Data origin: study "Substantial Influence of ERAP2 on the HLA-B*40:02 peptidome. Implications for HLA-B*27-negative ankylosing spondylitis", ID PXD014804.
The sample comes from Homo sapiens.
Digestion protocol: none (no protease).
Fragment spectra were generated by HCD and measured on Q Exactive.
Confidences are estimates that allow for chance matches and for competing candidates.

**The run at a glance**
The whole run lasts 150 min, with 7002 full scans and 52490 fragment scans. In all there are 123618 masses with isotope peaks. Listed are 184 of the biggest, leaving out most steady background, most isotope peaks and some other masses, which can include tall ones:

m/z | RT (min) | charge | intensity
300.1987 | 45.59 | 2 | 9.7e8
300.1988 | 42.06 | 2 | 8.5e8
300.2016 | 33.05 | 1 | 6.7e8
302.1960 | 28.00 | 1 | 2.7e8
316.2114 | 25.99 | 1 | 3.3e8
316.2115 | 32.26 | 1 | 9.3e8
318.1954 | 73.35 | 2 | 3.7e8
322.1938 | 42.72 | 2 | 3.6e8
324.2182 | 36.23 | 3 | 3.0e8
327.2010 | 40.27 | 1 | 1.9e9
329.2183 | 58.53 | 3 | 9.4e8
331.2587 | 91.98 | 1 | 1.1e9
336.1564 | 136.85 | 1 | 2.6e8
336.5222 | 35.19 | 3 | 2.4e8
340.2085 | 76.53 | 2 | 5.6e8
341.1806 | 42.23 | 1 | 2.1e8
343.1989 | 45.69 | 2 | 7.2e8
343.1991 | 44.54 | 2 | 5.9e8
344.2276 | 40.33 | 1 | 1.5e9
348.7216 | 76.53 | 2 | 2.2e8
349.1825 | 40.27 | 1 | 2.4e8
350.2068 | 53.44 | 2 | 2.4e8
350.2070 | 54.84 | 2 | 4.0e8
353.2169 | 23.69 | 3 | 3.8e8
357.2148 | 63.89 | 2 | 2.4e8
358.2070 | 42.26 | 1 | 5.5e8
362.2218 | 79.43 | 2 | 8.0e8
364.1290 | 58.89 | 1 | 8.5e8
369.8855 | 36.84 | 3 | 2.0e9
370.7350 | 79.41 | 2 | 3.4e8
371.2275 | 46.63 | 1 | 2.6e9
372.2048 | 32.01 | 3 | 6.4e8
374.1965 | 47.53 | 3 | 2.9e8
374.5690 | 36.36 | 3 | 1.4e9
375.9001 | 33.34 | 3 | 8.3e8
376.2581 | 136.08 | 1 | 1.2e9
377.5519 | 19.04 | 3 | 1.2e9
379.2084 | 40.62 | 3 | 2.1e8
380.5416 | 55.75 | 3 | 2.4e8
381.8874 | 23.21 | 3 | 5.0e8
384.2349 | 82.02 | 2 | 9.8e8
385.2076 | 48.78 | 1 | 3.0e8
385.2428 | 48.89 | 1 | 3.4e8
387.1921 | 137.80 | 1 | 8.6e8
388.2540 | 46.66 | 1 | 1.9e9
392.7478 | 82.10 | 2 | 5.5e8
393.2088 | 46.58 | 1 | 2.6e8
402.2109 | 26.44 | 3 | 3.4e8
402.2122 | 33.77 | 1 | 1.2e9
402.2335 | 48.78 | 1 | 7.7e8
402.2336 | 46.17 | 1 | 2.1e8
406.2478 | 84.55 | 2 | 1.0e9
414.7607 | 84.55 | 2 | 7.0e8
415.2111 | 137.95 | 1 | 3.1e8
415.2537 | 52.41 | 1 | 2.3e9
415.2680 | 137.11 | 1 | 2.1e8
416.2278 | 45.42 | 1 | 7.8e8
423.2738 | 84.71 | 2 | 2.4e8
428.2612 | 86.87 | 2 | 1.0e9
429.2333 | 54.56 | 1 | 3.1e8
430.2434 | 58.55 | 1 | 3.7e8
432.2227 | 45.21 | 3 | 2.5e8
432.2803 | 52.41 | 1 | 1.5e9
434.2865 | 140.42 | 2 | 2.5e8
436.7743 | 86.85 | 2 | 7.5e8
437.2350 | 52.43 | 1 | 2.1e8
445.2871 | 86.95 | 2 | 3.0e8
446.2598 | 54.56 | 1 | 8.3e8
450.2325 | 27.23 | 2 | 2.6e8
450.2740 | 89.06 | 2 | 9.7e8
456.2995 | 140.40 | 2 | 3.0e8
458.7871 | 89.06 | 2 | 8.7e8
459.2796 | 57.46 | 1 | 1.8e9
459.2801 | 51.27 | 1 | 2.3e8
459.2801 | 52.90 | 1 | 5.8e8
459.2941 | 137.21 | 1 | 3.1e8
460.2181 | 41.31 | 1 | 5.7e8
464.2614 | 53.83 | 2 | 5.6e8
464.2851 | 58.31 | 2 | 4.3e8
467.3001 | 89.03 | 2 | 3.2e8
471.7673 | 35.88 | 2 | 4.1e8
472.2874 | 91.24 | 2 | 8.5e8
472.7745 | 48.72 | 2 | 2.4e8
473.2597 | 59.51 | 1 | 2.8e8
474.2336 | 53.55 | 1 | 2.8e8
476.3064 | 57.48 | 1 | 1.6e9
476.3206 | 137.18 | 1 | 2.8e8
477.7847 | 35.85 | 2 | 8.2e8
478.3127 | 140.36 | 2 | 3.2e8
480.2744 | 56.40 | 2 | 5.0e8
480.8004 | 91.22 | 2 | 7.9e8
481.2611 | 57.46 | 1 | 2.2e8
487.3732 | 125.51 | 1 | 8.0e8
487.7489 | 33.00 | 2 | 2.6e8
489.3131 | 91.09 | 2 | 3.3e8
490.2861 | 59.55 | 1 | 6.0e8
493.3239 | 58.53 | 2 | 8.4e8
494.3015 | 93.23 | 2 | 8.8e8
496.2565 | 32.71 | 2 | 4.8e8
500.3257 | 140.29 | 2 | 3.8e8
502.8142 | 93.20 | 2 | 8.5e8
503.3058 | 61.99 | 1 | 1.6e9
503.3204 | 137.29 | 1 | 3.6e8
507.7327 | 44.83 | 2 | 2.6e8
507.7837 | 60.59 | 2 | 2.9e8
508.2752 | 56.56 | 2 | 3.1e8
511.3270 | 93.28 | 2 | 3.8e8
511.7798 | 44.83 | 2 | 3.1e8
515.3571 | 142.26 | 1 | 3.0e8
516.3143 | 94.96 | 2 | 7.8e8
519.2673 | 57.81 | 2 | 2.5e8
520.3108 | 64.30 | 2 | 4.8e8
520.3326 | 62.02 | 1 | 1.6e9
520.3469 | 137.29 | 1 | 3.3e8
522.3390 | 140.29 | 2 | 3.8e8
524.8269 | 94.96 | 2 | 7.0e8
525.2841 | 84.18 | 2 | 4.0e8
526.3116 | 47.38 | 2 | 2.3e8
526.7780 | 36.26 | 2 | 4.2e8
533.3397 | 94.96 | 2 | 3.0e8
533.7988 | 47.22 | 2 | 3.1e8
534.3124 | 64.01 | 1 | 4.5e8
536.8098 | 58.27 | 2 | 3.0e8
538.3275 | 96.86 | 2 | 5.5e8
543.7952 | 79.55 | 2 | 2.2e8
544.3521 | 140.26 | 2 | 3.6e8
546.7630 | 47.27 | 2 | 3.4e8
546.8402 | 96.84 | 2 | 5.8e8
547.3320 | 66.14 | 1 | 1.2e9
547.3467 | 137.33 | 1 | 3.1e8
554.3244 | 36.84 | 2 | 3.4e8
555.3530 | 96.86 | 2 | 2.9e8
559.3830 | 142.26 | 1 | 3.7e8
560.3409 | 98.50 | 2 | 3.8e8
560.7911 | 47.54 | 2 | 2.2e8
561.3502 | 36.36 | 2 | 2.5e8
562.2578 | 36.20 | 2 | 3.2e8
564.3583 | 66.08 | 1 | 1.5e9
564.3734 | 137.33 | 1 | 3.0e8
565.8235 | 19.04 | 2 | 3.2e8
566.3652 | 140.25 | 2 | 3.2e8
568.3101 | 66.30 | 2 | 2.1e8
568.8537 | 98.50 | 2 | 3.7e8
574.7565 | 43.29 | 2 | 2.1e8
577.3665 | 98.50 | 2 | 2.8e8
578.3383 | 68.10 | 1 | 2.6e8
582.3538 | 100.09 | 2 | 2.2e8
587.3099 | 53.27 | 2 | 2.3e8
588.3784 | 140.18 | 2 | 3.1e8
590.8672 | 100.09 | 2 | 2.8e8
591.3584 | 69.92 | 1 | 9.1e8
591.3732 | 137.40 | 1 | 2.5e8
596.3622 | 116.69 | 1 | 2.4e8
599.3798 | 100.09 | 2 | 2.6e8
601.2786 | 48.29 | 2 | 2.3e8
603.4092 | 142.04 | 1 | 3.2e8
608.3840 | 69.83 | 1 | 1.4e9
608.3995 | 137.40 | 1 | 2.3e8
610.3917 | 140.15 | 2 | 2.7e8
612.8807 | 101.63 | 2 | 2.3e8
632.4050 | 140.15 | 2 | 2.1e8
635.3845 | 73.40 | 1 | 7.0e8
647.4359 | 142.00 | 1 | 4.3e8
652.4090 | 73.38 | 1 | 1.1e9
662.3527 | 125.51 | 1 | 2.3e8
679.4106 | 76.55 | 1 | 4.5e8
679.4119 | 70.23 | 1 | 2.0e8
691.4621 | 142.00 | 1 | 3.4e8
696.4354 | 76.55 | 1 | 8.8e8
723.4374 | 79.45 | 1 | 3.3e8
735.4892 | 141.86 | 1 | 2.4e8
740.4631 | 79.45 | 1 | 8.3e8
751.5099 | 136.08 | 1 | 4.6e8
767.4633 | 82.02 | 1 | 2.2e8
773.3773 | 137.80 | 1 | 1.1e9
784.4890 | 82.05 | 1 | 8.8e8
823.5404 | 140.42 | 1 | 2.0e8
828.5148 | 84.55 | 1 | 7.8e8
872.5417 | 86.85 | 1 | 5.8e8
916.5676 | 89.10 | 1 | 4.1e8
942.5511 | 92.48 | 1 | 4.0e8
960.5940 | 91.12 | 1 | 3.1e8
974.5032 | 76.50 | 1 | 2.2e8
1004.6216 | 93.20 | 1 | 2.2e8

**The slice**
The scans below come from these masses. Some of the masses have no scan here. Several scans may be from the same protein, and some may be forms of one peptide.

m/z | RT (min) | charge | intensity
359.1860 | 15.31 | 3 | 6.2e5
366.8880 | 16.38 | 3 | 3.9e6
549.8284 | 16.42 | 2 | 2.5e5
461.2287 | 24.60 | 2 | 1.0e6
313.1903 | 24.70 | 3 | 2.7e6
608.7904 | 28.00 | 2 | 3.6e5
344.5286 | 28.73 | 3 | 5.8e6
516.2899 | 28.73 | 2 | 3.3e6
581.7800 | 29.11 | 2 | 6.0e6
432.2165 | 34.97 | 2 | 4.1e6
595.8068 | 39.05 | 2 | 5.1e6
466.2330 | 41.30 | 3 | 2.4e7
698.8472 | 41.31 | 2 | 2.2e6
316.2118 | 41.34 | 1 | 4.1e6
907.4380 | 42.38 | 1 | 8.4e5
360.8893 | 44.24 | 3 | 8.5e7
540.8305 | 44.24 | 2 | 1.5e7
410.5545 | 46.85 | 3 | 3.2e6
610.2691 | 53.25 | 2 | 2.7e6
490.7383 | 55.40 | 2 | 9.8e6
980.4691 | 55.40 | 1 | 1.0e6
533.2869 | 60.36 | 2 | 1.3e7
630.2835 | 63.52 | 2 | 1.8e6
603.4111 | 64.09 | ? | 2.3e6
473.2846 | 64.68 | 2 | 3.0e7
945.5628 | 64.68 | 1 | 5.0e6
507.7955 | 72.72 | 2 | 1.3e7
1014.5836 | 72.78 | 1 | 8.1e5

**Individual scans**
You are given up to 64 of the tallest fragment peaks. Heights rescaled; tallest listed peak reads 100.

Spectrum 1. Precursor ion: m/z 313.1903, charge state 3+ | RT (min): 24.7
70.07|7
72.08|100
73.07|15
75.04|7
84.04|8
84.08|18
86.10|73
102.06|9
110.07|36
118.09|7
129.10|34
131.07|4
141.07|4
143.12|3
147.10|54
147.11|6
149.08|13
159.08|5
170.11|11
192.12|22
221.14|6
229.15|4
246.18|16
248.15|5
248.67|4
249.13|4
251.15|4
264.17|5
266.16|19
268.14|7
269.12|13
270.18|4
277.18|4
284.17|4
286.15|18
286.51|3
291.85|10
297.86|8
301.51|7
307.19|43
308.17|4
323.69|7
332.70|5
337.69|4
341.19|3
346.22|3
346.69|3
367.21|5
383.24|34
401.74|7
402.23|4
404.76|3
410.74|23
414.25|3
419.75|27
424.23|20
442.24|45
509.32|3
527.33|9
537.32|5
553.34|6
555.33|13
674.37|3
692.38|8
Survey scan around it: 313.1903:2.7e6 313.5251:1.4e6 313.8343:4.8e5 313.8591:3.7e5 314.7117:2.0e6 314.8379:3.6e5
Ion assignments:
118.09 y(1) +V
246.18 y(2) +K
383.24 y(3) +H
192.12 y(3) 2+
248.67 y(4) 2+ +L
553.34 y(5) +G
277.18 y(5) 2+
404.76 y(7) 2+ +RV
270.18 y(7) 3+
286.15 b(2) +ER
442.24 b(4) +VG
555.33 b(5) +L
692.38 b(6) +H
410.74 b(7) 2+ +K
229.15 y(2)-NH3
268.14 b(2)-H2O
269.12 b(2)-NH3
367.21 b(3)-H2O
424.23 b(4)-H2O
537.32 b(5)-H2O
674.37 b(6)-H2O
337.69 b(6)-H2O 2+
401.74 b(7)-H2O 2+
102.06 a(1)
414.25 a(4)
527.33 a(5)
307.19 p-H2O 3+
251.15 int LH
266.16 int HK
308.17 int GLH
72.08 immonium V
84.04 immonium E-H2O
84.08 immonium K-NH3
86.10 immonium L/I
110.07 immonium H
Putative peptide: ERVGLHKV
Match probability: 0.99
Source protein: DNA topoisomerase 2-alpha (TOP2A, P11388)

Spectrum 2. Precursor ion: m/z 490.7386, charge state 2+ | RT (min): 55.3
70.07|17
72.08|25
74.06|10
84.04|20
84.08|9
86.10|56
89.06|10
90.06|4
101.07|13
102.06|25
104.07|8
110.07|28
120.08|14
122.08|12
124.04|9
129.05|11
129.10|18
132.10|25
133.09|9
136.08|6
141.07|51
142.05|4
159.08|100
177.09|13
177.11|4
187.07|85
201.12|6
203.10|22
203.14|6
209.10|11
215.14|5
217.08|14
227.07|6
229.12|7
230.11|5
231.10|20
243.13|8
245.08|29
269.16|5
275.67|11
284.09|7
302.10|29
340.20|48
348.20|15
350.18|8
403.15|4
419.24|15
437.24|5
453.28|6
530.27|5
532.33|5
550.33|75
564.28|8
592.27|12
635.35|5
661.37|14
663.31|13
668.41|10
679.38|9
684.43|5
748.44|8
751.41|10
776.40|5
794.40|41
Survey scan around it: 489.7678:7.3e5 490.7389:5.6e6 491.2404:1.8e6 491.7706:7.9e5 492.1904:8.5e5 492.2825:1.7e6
Ion assignments:
132.10 y(1) +L
203.14 y(2) +A
340.20 y(3) +H
453.28 y(4) +L
550.33 y(5) +P
275.67 y(5) 2+
679.38 y(6) +E
794.40 y(7) +D
187.07 b(2) +GE
302.10 b(3) +D
661.37 y(6)-H2O
776.40 y(7)-H2O
284.09 b(3)-H2O
159.08 a(2)
209.10 int HA
217.08 int ED-CO
227.07 int ED-H2O
245.08 int ED
348.20 int PLH
419.24 int PLHA
70.07 immonium P
84.04 immonium E-H2O
86.10 immonium L/I
102.06 immonium E
110.07 immonium H
Putative peptide: GEDEPLHAL
Match probability: 0.99
Source protein: Splicing factor 1 (SF1, Q15637)

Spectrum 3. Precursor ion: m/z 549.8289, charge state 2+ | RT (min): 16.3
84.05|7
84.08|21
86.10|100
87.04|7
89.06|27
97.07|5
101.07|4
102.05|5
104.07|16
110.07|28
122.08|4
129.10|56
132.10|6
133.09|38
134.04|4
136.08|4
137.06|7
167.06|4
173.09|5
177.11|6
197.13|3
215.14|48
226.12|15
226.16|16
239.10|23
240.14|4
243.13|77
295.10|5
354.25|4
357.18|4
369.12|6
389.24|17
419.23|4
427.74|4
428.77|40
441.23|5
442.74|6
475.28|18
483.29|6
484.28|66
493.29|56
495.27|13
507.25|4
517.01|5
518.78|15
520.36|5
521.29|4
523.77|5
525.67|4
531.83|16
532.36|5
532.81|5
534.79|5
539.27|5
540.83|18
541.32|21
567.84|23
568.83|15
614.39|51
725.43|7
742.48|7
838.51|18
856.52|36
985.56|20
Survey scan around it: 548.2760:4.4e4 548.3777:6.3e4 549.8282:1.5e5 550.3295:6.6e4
Ion assignments:
132.10 y(1) +L
389.24 y(3) +KE
614.39 y(5) +PK
742.48 y(6) +K
856.52 y(7) +N
428.77 y(7) 2+
985.56 y(8) +E
493.29 y(8) 2+
243.13 b(2) +IE
357.18 b(3) +N
838.51 b(7)
484.28 b(8) 2+ +E
475.28 b(8)-H2O 2+
215.14 a(2)
540.83 p-H2O 2+
541.32 p-NH3 2+
226.16 int KP
354.25 int KPK
483.29 int PKKE
84.05 immonium E-H2O
84.08 immonium K-NH3
86.10 immonium L/I
102.05 immonium E
Putative peptide: IENKPKKEL
Match probability: 0.99
Source protein: DNA topoisomerase 2-alpha (TOP2A, P11388)

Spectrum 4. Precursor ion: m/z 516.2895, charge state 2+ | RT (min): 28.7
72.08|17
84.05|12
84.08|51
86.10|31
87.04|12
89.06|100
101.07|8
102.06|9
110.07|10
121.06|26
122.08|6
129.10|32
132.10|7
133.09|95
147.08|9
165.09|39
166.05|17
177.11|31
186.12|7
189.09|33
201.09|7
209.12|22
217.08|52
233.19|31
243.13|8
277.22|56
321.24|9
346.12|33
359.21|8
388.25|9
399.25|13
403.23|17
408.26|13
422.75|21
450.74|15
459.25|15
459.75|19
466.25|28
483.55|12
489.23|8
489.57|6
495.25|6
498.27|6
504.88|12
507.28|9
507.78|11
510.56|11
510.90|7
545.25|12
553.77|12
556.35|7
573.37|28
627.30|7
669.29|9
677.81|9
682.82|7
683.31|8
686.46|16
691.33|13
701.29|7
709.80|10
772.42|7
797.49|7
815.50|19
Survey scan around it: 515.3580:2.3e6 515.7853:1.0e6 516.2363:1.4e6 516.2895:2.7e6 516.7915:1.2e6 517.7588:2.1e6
Ion assignments:
132.10 y(1) +L
388.25 y(3) +KQ
573.37 y(5) +GK
686.46 y(6) +I
815.50 y(7) +E
408.26 y(7) 2+
217.08 b(2) +SE
346.12 b(3) +E
772.42 b(7)
450.74 b(8) 2+ +Q
243.13 y(2)-NH3
556.35 y(5)-NH3
797.49 y(7)-H2O
399.25 y(7)-H2O 2+
627.30 b(6)-NH3
189.09 a(2)
507.28 p-H2O 2+
507.78 p-NH3 2+
84.05 immonium E-H2O
84.08 immonium K-NH3
86.10 immonium L/I
101.07 immonium Q
102.06 immonium E
Putative peptide: SEEIGKKQL
Match probability: 0.99
Source protein: Stromal membrane-associated protein 2 (SMAP2, Q8WU79)

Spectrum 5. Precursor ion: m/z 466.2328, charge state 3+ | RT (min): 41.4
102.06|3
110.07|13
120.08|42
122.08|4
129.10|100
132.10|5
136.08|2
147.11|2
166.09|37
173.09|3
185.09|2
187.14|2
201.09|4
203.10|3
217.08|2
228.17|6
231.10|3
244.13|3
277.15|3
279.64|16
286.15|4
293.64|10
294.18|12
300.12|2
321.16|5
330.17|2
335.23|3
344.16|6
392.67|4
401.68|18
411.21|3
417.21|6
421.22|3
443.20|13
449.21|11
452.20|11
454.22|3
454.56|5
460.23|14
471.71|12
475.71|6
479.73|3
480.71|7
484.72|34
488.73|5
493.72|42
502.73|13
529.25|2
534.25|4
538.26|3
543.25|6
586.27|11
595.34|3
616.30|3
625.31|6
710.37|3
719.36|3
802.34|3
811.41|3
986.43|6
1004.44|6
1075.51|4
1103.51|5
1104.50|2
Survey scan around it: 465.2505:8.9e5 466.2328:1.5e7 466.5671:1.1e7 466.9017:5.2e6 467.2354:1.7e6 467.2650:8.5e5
Ion assignments:
166.09 y(1) +F
294.18 y(2) +K
595.34 y(5) +TTV
710.37 y(6) +D
811.41 y(7) +T
286.15 b(2) +RE
449.21 b(3) +Y
586.27 b(4) +H
293.64 b(4) 2+
344.16 b(5) 2+ +T
802.34 b(6) +D
401.68 b(6) 2+
452.20 b(7) 2+ +T
1004.44 b(8) +T
502.73 b(8) 2+
1103.51 b(9) +V
616.30 b(10) 2+ +K
277.15 y(2)-NH3
392.67 b(6)-H2O 2+
443.20 b(7)-H2O 2+
986.43 b(8)-H2O
493.72 b(8)-H2O 2+
543.25 b(9)-H2O 2+
421.22 a(3)
1075.51 a(9)
460.23 p-H2O 3+
185.09 int TT-H2O
203.10 int TT
217.08 int TD
228.17 int VK
102.06 immonium E
110.07 immonium H
120.08 immonium F
136.08 immonium Y
Putative peptide: REYHTDTTVKF
Match probability: 0.99
Source protein: DNA topoisomerase 2-alpha (TOP2A, P11388)

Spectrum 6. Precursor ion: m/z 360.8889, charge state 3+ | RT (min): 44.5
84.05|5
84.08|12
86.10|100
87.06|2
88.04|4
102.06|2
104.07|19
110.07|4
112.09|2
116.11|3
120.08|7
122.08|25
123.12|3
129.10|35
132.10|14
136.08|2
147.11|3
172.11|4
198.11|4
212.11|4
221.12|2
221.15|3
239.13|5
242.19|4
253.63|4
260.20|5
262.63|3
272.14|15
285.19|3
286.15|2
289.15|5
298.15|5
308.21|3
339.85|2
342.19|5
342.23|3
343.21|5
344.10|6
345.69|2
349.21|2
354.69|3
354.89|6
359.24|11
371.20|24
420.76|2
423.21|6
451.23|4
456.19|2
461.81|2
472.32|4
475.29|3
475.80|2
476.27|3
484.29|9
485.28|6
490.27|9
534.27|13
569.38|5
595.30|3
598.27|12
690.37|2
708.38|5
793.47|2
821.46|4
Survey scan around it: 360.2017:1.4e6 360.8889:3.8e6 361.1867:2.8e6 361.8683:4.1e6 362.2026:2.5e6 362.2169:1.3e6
Ion assignments:
132.10 y(1) +I
260.20 y(2) +K
286.15 b(2) +RE
423.21 b(3) +H
212.11 b(3) 2+
262.63 b(4) 2+ +T
595.30 b(5) +A
298.15 b(5) 2+
708.38 b(6) +L
354.69 b(6) 2+
821.46 b(7) +L
475.29 b(8) 2+ +K
242.19 y(2)-H2O
253.63 b(4)-H2O 2+
289.15 b(5)-H2O 2+
690.37 b(6)-H2O
345.69 b(6)-H2O 2+
793.47 a(7)
354.89 p-H2O 3+
84.05 immonium E-H2O
84.08 immonium K-NH3
86.10 immonium L/I
102.06 immonium E
110.07 immonium H
112.09 immonium R-NH3
Putative peptide: REHTALLKI
Match probability: 0.99
Source protein: Large ribosomal subunit protein eL33 (RPL35A, P18077)

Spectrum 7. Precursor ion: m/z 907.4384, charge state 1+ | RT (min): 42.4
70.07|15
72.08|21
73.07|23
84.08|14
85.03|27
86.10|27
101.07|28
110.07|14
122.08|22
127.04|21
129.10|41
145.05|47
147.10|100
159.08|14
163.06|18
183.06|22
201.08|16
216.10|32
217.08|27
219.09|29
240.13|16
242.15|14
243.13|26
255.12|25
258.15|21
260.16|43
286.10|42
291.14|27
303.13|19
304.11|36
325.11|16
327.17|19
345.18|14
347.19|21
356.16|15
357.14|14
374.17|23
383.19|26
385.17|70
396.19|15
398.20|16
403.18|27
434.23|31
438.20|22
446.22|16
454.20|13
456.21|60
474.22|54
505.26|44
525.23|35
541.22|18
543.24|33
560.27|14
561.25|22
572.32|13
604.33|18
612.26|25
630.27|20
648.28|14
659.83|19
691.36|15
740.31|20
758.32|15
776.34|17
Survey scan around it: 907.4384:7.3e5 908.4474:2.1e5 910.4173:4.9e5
Ion assignments:
260.16 y(2) +QL
347.19 y(3) +S
434.23 y(4) +S
505.26 y(5) +A
604.33 y(6) +V
691.36 y(7) +S
217.08 b(2) +SE
304.11 b(3) +S
403.18 b(4) +V
474.22 b(5) +A
561.25 b(6) +S
648.28 b(7) +S
776.34 b(8) +Q
242.15 y(2)-H2O
385.17 b(4)-H2O
456.21 b(5)-H2O
543.24 b(6)-H2O
630.27 b(7)-H2O
758.32 b(8)-H2O
446.22 a(5)
240.13 int SVA-H2O
258.15 int SVA
303.13 int SSQ
345.18 int SVAS
374.17 int ASSQ
72.08 immonium V
86.10 immonium L/I
101.07 immonium Q
Putative peptide: SESVASSQL
Match probability: 0.99
Source protein: AN1-type zinc finger protein 6 (ZFAND6, Q6FIF0)

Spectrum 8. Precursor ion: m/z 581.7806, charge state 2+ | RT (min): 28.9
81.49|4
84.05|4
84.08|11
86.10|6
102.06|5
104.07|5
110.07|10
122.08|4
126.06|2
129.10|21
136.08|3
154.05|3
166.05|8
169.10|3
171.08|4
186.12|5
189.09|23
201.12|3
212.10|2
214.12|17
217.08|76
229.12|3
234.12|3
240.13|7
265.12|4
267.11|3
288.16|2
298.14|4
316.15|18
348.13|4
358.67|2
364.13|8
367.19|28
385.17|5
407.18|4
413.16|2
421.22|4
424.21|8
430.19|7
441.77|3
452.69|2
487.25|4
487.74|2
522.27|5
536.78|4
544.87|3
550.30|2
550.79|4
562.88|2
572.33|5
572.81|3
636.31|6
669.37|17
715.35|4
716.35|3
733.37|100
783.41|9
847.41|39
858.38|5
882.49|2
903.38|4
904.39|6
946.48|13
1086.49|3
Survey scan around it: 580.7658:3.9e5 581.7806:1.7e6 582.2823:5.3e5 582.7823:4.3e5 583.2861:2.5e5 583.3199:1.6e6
Ion assignments:
166.05 y(1) +M(ox)
265.12 y(2) +V
421.22 y(3) +R
522.27 y(4) +T
636.31 y(5) +N
733.37 y(6) +P
367.19 y(6) 2+
847.41 y(7) +N
424.21 y(7) 2+
946.48 y(8) +V
217.08 b(2) +SE
316.15 b(3) +V
430.19 b(4) +N
201.12 y(2)-CH4SO
669.37 y(6)-CH4SO
715.35 y(6)-H2O
716.35 y(6)-NH3
358.67 y(6)-NH3 2+
783.41 y(7)-CH4SO
298.14 b(3)-H2O
413.16 b(4)-NH3
189.09 a(2)
288.16 a(3)
186.12 int VN-CO
212.10 int NP
214.12 int VN
229.12 int EV
84.05 immonium E-H2O
102.06 immonium E
Putative peptide: SEVNPNTRVM(ox)
Match probability: 0.99
Source protein: ORM1-like protein 1 (ORMDL1, Q9P0S3) (or a close relative)

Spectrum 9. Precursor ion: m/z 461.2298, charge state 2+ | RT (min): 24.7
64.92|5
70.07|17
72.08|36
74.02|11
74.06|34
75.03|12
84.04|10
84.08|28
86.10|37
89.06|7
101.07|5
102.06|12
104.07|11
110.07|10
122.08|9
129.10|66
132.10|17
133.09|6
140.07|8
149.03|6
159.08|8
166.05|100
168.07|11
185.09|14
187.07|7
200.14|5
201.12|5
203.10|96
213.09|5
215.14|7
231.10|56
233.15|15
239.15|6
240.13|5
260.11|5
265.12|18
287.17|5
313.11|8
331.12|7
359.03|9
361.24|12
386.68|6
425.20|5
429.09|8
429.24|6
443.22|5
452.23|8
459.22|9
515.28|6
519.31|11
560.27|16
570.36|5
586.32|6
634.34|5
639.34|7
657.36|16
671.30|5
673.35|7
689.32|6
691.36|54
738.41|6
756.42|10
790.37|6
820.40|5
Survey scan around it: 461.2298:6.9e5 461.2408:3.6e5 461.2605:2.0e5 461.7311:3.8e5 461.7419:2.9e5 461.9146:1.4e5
Ion assignments:
132.10 y(1) +L
233.15 y(2) +T
361.24 y(3) +K
519.31 y(5) +SA
634.34 y(6) +D
691.36 y(7) +G
820.40 y(8) +E
231.10 b(2) +TE
689.32 b(7)
215.14 y(2)-H2O
673.35 y(7)-H2O
213.09 b(2)-H2O
671.30 b(7)-H2O
386.68 b(8)-H2O 2+
74.06 a(1)
203.10 a(2)
452.23 p-H2O 2+
159.08 int SA
187.07 int EG
200.14 int AK
287.17 int SAK
331.12 int GDSA
84.04 immonium E-H2O
84.08 immonium K-NH3
86.10 immonium L/I
102.06 immonium E
Putative peptide: TEGDSAKTL
Match probability: 0.99
Source protein: DNA topoisomerase 2-alpha (TOP2A, P11388)

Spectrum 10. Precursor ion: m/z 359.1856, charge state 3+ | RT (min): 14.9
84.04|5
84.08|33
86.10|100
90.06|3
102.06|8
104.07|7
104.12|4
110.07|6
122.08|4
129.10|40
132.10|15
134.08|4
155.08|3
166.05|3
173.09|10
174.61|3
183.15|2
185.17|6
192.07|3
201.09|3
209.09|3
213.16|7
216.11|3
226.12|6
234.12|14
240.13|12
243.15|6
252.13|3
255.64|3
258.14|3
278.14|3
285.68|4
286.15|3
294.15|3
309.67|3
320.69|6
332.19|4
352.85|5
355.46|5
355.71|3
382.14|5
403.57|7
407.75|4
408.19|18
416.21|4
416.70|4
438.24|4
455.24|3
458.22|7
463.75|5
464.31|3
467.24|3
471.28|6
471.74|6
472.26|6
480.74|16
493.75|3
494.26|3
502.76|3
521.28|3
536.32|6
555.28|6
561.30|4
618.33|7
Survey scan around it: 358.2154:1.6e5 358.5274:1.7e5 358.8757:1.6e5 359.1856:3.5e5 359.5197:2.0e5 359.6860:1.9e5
Ion assignments:
166.05 y(1) +M(ox)
294.15 y(2) +K
408.19 y(3) +N
521.28 y(4) +I
618.33 y(5) +P
309.67 y(5) 2+
438.24 y(7) 2+ +KE
502.76 y(8) 2+ +E
201.09 b(2) +AE
458.22 b(4) +KE
555.28 b(5) +P
278.14 b(5) 2+
493.75 y(8)-H2O 2+
173.09 a(2)
84.04 immonium E-H2O
84.08 immonium K-NH3
86.10 immonium L/I
102.06 immonium E
Putative peptide: AEKEPINKM(ox)
Match probability: 0.99
Source protein: Active breakpoint cluster region-related protein (ABR, Q12979)

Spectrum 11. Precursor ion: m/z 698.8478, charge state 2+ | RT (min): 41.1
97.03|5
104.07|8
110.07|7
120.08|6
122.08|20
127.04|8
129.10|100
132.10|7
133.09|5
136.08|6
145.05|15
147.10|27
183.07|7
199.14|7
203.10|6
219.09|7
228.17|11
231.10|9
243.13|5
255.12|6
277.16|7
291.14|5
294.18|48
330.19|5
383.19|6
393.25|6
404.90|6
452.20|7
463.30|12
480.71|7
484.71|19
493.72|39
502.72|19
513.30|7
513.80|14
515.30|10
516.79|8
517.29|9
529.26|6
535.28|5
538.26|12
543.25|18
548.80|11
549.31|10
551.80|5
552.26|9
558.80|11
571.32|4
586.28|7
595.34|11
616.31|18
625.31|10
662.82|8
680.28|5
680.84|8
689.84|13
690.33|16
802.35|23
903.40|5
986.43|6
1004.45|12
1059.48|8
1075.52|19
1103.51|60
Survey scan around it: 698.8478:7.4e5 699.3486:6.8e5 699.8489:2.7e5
Same neutral mass as scan 5, in a different charge state and at about the same time. Shared peaks include scan 5's b(6), b(7) 2+, b(8), b(8) 2+, b(9), b(10) 2+, y(2) and y(5).
Ion assignments:
294.18 y(2) +KF
393.25 y(3) +V
595.34 y(5) +TT
586.28 b(4)
802.35 b(6) +TD
903.40 b(7) +T
452.20 b(7) 2+
1004.45 b(8) +T
502.72 b(8) 2+
1103.51 b(9) +V
552.26 b(9) 2+
616.31 b(10) 2+ +K
277.16 y(2)-NH3
986.43 b(8)-H2O
493.72 b(8)-H2O 2+
543.25 b(9)-H2O 2+
1075.52 a(9)
689.84 p-H2O 2+
690.33 p-NH3 2+
203.10 int TT
228.17 int VK
110.07 immonium H
120.08 immonium F
136.08 immonium Y
Putative peptide: REYHTDTTVKF
Match probability: 0.99
Source protein: DNA topoisomerase 2-alpha (TOP2A, P11388)

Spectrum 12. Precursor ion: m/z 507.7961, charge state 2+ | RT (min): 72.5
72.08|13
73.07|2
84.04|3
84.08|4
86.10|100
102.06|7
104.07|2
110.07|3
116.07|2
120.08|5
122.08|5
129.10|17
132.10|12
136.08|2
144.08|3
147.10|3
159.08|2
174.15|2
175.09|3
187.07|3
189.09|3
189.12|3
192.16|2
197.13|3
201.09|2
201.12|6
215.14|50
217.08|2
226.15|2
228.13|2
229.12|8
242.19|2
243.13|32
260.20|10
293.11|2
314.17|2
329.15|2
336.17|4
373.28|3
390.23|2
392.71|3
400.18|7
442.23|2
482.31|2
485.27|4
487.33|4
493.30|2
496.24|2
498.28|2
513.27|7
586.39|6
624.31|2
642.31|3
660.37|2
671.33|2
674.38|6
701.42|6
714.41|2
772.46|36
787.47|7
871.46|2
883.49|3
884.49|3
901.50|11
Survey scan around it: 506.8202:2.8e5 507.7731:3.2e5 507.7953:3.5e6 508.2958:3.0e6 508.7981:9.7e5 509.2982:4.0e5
Ion assignments:
132.10 y(1) +L
260.20 y(2) +K
373.28 y(3) +I
487.33 y(4) +N
586.39 y(5) +V
701.42 y(6) +D
772.46 y(7) +A
901.50 y(8) +E
243.13 b(2) +LE
314.17 b(3) +A
642.31 b(6) +DVN
883.49 b(8) +IK
242.19 y(2)-H2O
215.14 a(2)
159.08 int AD-CO
187.07 int AD
201.09 int EA
228.13 int NI
329.15 int DVN
400.18 int ADVN
442.23 int DVNI
72.08 immonium V
84.04 immonium E-H2O
84.08 immonium K-NH3
86.10 immonium L/I
102.06 immonium E
Putative peptide: LEADVNIKL
Match probability: 0.99
Source protein: Signal recognition particle subunit SRP54 (SRP54, P61011)

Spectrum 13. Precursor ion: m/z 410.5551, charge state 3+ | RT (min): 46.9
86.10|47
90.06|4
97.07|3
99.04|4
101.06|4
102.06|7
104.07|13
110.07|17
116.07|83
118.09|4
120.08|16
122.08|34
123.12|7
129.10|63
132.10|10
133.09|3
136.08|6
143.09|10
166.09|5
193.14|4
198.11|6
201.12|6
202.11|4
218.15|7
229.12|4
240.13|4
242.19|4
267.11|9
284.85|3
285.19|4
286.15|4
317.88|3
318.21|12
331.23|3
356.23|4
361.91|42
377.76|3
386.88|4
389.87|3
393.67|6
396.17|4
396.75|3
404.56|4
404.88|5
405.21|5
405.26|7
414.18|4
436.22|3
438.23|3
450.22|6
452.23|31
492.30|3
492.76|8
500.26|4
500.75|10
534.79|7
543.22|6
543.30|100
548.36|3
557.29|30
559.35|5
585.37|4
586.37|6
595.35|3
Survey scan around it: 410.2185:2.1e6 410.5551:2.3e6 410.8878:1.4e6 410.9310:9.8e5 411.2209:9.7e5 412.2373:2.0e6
Ion assignments:
90.06 y(1) +A
218.15 y(2) +K
331.23 y(3) +L
559.35 y(5) +DI
267.11 b(2) +HE
414.18 b(3) +F
543.22 b(4) +E
393.67 b(6) 2+ +KD
450.22 b(7) 2+ +I
201.12 y(2)-NH3
396.17 b(3)-H2O
404.56 p-H2O 3+
404.88 p-NH3 3+
86.10 immonium L/I
102.06 immonium E
110.07 immonium H
120.08 immonium F
405.21 p-NH3 3+ M+1
Putative peptide: HEFEKDILKA
Match probability: 0.99
Source protein: Cilia- and flagella-associated protein 263 (CFAP263, Q9H0I3)

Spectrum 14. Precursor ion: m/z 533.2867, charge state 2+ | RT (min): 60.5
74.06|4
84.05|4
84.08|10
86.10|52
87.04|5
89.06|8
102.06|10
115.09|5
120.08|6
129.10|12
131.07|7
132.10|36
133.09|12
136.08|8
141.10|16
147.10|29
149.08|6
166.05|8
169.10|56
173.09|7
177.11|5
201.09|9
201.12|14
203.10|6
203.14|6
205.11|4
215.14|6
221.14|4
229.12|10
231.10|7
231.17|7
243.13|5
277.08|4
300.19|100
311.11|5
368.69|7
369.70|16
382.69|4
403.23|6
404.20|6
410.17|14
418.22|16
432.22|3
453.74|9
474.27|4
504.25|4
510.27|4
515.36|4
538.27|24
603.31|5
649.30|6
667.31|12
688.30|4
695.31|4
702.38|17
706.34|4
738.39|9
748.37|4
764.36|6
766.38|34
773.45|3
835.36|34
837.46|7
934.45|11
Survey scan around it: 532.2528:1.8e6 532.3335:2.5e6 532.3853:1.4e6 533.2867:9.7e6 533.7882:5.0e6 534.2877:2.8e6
Ion assignments:
132.10 y(1) +L
203.14 y(2) +A
300.19 y(3) +P
837.46 y(7)
229.12 b(2) +VE
504.25 b(4) +KM(ox)
667.31 b(5) +Y
766.38 b(6) +V
432.22 b(7) 2+ +P
603.31 b(5)-CH4SO
649.30 b(5)-H2O
702.38 b(6)-CH4SO
748.37 b(6)-H2O
201.12 a(2)
738.39 a(6)
410.17 int M(ox)YV
538.27 int KM(ox)YV
84.05 immonium E-H2O
84.08 immonium K-NH3
86.10 immonium L/I
102.06 immonium E
136.08 immonium Y
Putative peptide: VEKM(ox)YVPAL
Match probability: 0.99
Source protein: DNA topoisomerase 2-alpha (TOP2A, P11388)

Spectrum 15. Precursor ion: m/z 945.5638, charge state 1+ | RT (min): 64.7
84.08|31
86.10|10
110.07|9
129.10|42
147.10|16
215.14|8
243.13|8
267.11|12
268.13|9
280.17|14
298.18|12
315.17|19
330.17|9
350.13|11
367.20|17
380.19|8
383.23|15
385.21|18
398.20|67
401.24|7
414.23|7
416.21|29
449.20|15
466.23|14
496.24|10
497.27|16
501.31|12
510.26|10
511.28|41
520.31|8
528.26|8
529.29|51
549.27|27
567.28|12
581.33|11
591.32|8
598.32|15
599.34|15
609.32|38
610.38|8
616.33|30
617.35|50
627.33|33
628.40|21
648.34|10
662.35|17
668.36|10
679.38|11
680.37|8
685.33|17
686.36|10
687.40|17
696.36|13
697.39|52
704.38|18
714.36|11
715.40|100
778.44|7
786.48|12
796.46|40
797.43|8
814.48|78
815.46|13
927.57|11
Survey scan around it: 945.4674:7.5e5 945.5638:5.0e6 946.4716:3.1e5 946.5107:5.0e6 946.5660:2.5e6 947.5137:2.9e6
Ion assignments:
315.17 b(3) +GEK
416.21 b(4) +T
616.33 b(6) +IS
715.40 b(7) +V
398.20 b(4)-H2O
511.28 b(5)-H2O
598.32 b(6)-H2O
697.39 b(7)-H2O
796.46 b(8)-H2O
687.40 a(7)
215.14 int TI
401.24 int TISV
84.08 immonium K-NH3
86.10 immonium L/I
Putative peptide: GEKTISVVL
Match probability: 0.99
Source protein: DNA repair protein XRCC1 (XRCC1, P18887)

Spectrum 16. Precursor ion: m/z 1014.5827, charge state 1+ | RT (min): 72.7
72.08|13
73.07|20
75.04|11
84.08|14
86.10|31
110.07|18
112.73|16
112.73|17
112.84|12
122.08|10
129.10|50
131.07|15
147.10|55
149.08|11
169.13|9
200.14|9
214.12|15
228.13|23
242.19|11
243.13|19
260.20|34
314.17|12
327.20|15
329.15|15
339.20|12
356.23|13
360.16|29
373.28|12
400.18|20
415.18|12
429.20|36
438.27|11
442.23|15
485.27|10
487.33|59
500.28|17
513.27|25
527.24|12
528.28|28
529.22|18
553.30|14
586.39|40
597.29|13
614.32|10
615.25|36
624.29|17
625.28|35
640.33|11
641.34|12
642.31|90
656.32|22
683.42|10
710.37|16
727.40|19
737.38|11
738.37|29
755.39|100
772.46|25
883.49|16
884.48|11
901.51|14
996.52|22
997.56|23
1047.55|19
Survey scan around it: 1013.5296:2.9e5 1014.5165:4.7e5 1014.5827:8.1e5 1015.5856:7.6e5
The same neutral mass as scan 12, in a different charge state and at about the same time. Recurring here: scan 12's b(6), b(8), y(2), y(3), y(4), y(5), y(7) and y(8).
Ion assignments:
260.20 y(2) +KL
373.28 y(3) +I
487.33 y(4) +N
586.39 y(5) +V
772.46 y(7) +AD
901.51 y(8) +E
243.13 b(2) +LE
314.17 b(3) +A
429.20 b(4) +D
642.31 b(6) +VN
755.39 b(7) +I
883.49 b(8) +K
242.19 y(2)-H2O
884.48 y(8)-NH3
624.29 b(6)-H2O
625.28 b(6)-NH3
737.38 b(7)-H2O
738.37 b(7)-NH3
614.32 a(6)
727.40 a(7)
997.56 p-NH3
200.14 int NI-CO
214.12 int VN
228.13 int NI
327.20 int VNI
329.15 int DVN
356.23 int NIK
400.18 int ADVN
415.18 int EADV
442.23 int DVNI
72.08 immonium V
84.08 immonium K-NH3
86.10 immonium L/I
Putative peptide: LEADVNIKL
Match probability: 0.99
Source protein: Signal recognition particle subunit SRP54 (SRP54, P61011)

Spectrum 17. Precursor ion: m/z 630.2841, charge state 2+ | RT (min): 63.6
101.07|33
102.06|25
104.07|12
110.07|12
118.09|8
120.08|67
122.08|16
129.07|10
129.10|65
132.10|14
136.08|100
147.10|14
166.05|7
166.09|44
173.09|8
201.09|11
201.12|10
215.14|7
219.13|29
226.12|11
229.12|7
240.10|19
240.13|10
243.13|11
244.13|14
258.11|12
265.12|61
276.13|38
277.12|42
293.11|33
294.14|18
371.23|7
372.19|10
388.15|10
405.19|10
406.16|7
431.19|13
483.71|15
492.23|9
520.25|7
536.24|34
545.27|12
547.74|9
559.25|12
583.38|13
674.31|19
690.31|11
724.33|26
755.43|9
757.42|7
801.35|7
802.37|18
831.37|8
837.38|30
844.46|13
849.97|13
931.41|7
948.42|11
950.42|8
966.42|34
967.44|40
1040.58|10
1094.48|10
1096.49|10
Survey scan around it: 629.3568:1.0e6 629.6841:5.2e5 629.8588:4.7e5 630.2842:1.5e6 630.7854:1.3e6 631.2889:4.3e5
Ion assignments:
166.09 y(1) +F
294.14 y(2) +Q
724.33 y(6)
967.44 y(8) +KD
1096.49 y(9) +E
293.11 b(2) +YE
536.24 b(4) +KD
690.31 b(6) +PG
837.38 b(7) +F
966.42 b(8) +E
483.71 b(8) 2+
1094.48 b(9) +Q
547.74 b(9) 2+
276.13 y(2)-H2O
277.12 y(2)-NH3
406.16 y(3)-NH3
950.42 y(8)-NH3
948.42 b(8)-H2O
265.12 a(2)
240.10 int EQ-H2O
244.13 int KD
258.11 int EQ
431.19 int PGFE
559.25 int PGFEQ
101.07 immonium Q
102.06 immonium E
120.08 immonium F
136.08 immonium Y
Putative peptide: YEKDPGFEQF
Match probability: 0.99
Source protein: GPI ethanolamine phosphate transferase 2, catalytic subunit (PIGG, Q5H8A4)

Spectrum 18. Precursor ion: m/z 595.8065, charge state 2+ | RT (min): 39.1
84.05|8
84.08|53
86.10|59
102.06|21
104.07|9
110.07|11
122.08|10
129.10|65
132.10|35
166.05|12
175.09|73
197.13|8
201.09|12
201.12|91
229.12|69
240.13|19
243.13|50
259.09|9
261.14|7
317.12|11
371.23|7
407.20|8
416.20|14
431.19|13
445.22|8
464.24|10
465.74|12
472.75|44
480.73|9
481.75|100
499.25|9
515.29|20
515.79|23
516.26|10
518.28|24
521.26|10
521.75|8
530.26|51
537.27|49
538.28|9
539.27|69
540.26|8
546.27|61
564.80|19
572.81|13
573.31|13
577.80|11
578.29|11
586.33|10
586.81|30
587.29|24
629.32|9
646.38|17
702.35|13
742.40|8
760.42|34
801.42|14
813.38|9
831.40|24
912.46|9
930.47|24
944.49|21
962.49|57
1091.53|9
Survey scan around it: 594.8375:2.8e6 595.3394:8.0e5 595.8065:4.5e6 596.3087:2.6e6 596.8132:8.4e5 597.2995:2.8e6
Ion assignments:
132.10 y(1) +L
261.14 y(2) +E
760.42 y(6)
962.49 y(8) +CV
481.75 y(8) 2+
539.27 y(9) 2+ +D
229.12 b(2) +LD
431.19 b(4) +CV
587.29 b(5) +R
801.42 b(7) +TI
930.47 b(8) +E
465.74 b(8) 2+
530.26 b(9) 2+ +E
243.13 y(2)-H2O
742.40 y(6)-H2O
944.49 y(8)-H2O
472.75 y(8)-H2O 2+
912.46 b(8)-H2O
521.26 b(9)-H2O 2+
521.75 b(9)-NH3 2+
201.12 a(2)
586.81 p-H2O 2+
259.09 int EE
84.05 immonium E-H2O
86.10 immonium L/I
102.06 immonium E
Putative peptide: LDCVRTIEEL
Match probability: 0.99
Source protein: Terminal uridylyltransferase 7 (TUT7, Q5VYS8)

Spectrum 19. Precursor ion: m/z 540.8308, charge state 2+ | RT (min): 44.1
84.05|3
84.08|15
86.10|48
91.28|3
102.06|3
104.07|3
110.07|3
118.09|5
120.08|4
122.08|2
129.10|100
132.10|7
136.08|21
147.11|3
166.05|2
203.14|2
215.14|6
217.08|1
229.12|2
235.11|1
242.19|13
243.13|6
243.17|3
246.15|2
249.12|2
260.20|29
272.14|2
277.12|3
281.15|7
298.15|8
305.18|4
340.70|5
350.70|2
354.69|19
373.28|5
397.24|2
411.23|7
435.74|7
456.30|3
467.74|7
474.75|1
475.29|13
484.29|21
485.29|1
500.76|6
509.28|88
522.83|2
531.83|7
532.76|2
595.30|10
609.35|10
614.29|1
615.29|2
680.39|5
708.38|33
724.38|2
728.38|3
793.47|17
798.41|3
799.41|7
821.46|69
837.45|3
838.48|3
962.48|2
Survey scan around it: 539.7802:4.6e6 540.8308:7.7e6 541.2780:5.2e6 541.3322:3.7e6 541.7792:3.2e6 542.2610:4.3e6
The same neutral mass as scan 6, at another charge and at about the same time. The peaks in common include that scan's b(5), b(5) 2+, b(6), b(6) 2+, b(7), b(8) 2+, y(1) and y(2).
Ion assignments:
132.10 y(1) +I
260.20 y(2) +K
373.28 y(3) +L
595.30 b(5)
298.15 b(5) 2+
708.38 b(6) +L
354.69 b(6) 2+
821.46 b(7) +L
411.23 b(7) 2+
475.29 b(8) 2+ +K
242.19 y(2)-H2O
243.17 y(2)-NH3
680.39 a(6)
793.47 a(7)
531.83 p-H2O 2+
84.05 immonium E-H2O
84.08 immonium K-NH3
86.10 immonium L/I
102.06 immonium E
110.07 immonium H
Putative peptide: REHTALLKI
Match probability: 0.95
Source protein: Large ribosomal subunit protein eL33 (RPL35A, P18077)

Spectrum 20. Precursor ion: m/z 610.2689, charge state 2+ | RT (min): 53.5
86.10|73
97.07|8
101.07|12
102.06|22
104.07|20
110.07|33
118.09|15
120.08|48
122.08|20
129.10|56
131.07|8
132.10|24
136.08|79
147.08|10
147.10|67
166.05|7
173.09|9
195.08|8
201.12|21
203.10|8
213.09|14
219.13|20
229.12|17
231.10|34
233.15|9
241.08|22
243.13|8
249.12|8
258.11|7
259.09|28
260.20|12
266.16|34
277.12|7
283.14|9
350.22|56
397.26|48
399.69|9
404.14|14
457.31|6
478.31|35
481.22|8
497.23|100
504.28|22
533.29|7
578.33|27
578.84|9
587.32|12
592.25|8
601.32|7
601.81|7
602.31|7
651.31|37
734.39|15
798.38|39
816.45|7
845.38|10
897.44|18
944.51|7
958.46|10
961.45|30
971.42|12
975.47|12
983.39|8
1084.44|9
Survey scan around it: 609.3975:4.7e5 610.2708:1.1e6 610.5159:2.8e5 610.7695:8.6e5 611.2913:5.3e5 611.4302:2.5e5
Ion assignments:
118.09 y(1) +V
219.13 y(2) +T
504.28 y(4) +RE
651.31 y(5) +M(ox)
798.38 y(6) +F
399.69 y(6) 2+
961.45 y(7) +Y
481.22 y(7) 2+
259.09 b(2) +EE
201.12 y(2)-H2O
587.32 y(5)-CH4SO
734.39 y(6)-CH4SO
897.44 y(7)-CH4SO
241.08 b(2)-H2O
404.14 b(3)-H2O
983.39 b(7)-H2O
1084.44 b(8)-H2O
102.06 a(1)
231.10 a(2)
120.08 immonium F
136.08 immonium Y
Putative peptide: EEYFM(ox)RETV
Match probability: 0.99
Source protein: Conserved oligomeric Golgi complex subunit 4 (COG4, Q9H9E3)

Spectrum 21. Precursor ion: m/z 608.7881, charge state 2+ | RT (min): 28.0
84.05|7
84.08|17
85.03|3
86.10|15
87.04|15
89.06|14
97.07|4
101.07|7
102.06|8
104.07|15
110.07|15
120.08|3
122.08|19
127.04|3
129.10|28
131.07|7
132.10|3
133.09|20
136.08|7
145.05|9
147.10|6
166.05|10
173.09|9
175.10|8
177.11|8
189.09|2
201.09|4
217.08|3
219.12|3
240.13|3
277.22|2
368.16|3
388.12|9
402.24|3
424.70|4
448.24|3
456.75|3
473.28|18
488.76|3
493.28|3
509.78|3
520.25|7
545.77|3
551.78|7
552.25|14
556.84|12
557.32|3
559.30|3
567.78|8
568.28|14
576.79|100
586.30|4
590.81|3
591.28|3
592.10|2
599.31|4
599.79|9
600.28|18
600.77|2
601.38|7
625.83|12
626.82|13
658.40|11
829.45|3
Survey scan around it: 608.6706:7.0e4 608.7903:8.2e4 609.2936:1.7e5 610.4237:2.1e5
Ion assignments:
132.10 y(1) +L
402.24 y(3) +NR
473.28 y(4) +A
601.38 y(5) +K
658.40 y(6) +G
829.45 y(8) +GN
488.76 y(9) 2+ +M(ox)
388.12 b(3) +(pyro)-QEM(ox)
456.75 y(9)-CH4SO 2+
84.05 a(1)
576.79 p-CH4SO 2+
599.79 p-H2O 2+
600.28 p-NH3 2+
84.08 immonium K-NH3
86.10 immonium L/I
101.07 immonium Q
102.06 immonium E
Putative peptide: (pyro)-QEM(ox)GNGKANRL
Match probability: 0.99
Source protein: Stromal membrane-associated protein 2 (SMAP2, Q8WU79)

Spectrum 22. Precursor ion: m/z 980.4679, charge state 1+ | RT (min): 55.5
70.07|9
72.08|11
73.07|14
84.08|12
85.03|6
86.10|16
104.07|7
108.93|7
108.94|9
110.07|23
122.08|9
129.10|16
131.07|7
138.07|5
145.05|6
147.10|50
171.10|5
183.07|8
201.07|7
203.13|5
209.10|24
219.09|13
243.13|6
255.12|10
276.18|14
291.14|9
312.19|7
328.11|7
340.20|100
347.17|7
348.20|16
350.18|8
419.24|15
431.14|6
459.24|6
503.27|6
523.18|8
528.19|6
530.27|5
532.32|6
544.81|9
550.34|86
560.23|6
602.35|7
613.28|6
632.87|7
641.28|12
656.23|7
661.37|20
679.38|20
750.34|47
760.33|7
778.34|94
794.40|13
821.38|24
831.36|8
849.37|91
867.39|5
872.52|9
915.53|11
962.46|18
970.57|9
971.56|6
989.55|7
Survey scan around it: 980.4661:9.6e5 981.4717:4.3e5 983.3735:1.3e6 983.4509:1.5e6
Same neutral mass as scan 2, in a different charge state and at about the same time. The peaks in common include scan 2's y(3), y(5), y(6) and y(7).
Ion assignments:
340.20 y(3) +HAL
550.34 y(5) +PL
679.38 y(6) +E
794.40 y(7) +D
431.14 b(4)
528.19 b(5) +P
641.28 b(6) +L
778.34 b(7) +H
849.37 b(8) +A
661.37 y(6)-H2O
760.33 b(7)-H2O
831.36 b(8)-H2O
613.28 a(6)
750.34 a(7)
821.38 a(8)
962.46 p-H2O
209.10 int HA
348.20 int PLH
419.24 int PLHA
70.07 immonium P
86.10 immonium L/I
110.07 immonium H
Putative peptide: GEDEPLHAL
Match probability: 0.99
Source protein: Splicing factor 1 (SF1, Q15637)

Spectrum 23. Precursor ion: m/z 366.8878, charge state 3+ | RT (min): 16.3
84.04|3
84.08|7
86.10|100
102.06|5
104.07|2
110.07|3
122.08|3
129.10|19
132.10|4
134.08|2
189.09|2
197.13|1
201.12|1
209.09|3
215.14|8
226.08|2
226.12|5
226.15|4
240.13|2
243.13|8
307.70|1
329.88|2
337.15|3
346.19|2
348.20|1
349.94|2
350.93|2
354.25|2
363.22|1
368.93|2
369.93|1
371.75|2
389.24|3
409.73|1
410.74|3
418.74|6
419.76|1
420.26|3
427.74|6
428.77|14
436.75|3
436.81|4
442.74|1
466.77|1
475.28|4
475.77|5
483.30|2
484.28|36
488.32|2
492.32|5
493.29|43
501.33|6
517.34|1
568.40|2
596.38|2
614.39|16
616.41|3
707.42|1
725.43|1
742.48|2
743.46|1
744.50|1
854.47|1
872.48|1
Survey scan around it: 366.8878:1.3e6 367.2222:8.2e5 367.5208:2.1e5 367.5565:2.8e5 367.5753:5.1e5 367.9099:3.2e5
Same neutral mass as scan 3, in a different charge state and at about the same time. Shared peaks include scan 3's b(2), b(8) 2+, y(1), y(3), y(5), y(6), y(7) 2+ and y(8) 2+.
Ion assignments:
132.10 y(1) +L
389.24 y(3) +KE
517.34 y(4) +K
614.39 y(5) +P
307.70 y(5) 2+
742.48 y(6) +K
371.75 y(6) 2+
428.77 y(7) 2+ +N
493.29 y(8) 2+ +E
243.13 b(2) +IE
419.76 b(7) 2+
484.28 b(8) 2+ +E
596.38 y(5)-H2O
420.26 y(7)-NH3 2+
475.28 b(8)-H2O 2+
475.77 b(8)-NH3 2+
215.14 a(2)
226.15 int KP
354.25 int KPK
483.30 int PKKE
84.04 immonium E-H2O
84.08 immonium K-NH3
86.10 immonium L/I
102.06 immonium E
Putative peptide: IENKPKKEL
Match probability: 0.99
Source protein: DNA topoisomerase 2-alpha (TOP2A, P11388)

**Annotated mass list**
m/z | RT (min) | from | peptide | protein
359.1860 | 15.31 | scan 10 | AEKEPINKM(ox) | ABR
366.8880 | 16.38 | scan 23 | IENKPKKEL | TOP2A
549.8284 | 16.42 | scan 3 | IENKPKKEL | TOP2A
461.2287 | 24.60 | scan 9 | TEGDSAKTL | TOP2A
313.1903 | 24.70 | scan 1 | ERVGLHKV | TOP2A
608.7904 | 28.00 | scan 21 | (pyro)-QEM(ox)GNGKANRL | SMAP2
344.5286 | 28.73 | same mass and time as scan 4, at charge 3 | SEEIGKKQL | SMAP2
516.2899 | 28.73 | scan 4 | SEEIGKKQL | SMAP2
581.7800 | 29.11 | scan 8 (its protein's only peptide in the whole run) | SEVNPNTRVM(ox) | ORMDL1 (or a close relative) (rests on one peptide)
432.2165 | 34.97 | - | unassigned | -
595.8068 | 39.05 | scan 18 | LDCVRTIEEL | TUT7
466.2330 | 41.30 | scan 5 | REYHTDTTVKF | TOP2A
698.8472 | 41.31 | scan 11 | REYHTDTTVKF | TOP2A
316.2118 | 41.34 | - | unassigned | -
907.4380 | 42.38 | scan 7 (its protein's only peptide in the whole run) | SESVASSQL | ZFAND6 (rests on one peptide)
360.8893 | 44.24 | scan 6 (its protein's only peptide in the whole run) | REHTALLKI | RPL35A (rests on one peptide)
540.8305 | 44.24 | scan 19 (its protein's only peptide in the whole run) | REHTALLKI | RPL35A (rests on one peptide)
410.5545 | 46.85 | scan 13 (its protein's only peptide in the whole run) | HEFEKDILKA | CFAP263 (rests on one peptide)
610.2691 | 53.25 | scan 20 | EEYFM(ox)RETV | COG4
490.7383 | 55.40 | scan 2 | GEDEPLHAL | SF1
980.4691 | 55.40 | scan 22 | GEDEPLHAL | SF1
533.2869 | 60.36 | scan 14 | VEKM(ox)YVPAL | TOP2A
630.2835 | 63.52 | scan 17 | YEKDPGFEQF | PIGG
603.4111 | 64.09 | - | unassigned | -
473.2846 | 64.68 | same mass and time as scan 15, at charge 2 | GEKTISVVL | XRCC1
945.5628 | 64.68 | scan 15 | GEKTISVVL | XRCC1
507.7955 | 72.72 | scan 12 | LEADVNIKL | SRP54
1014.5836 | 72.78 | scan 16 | LEADVNIKL | SRP54

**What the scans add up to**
- Scans 1, 3, 5, 9, 11, 14 and 23: 5 peptides of DNA topoisomerase 2-alpha (TOP2A, P11388). These scans cover residues 132-140, 460-468, 958-968, 981-988 and 1065-1073 of its 1531 residues.
- Scans 4 and 21: 2 peptides of Stromal membrane-associated protein 2 (SMAP2, Q8WU79). These scans cover residues 82-92 and 255-263 of its 429 residues.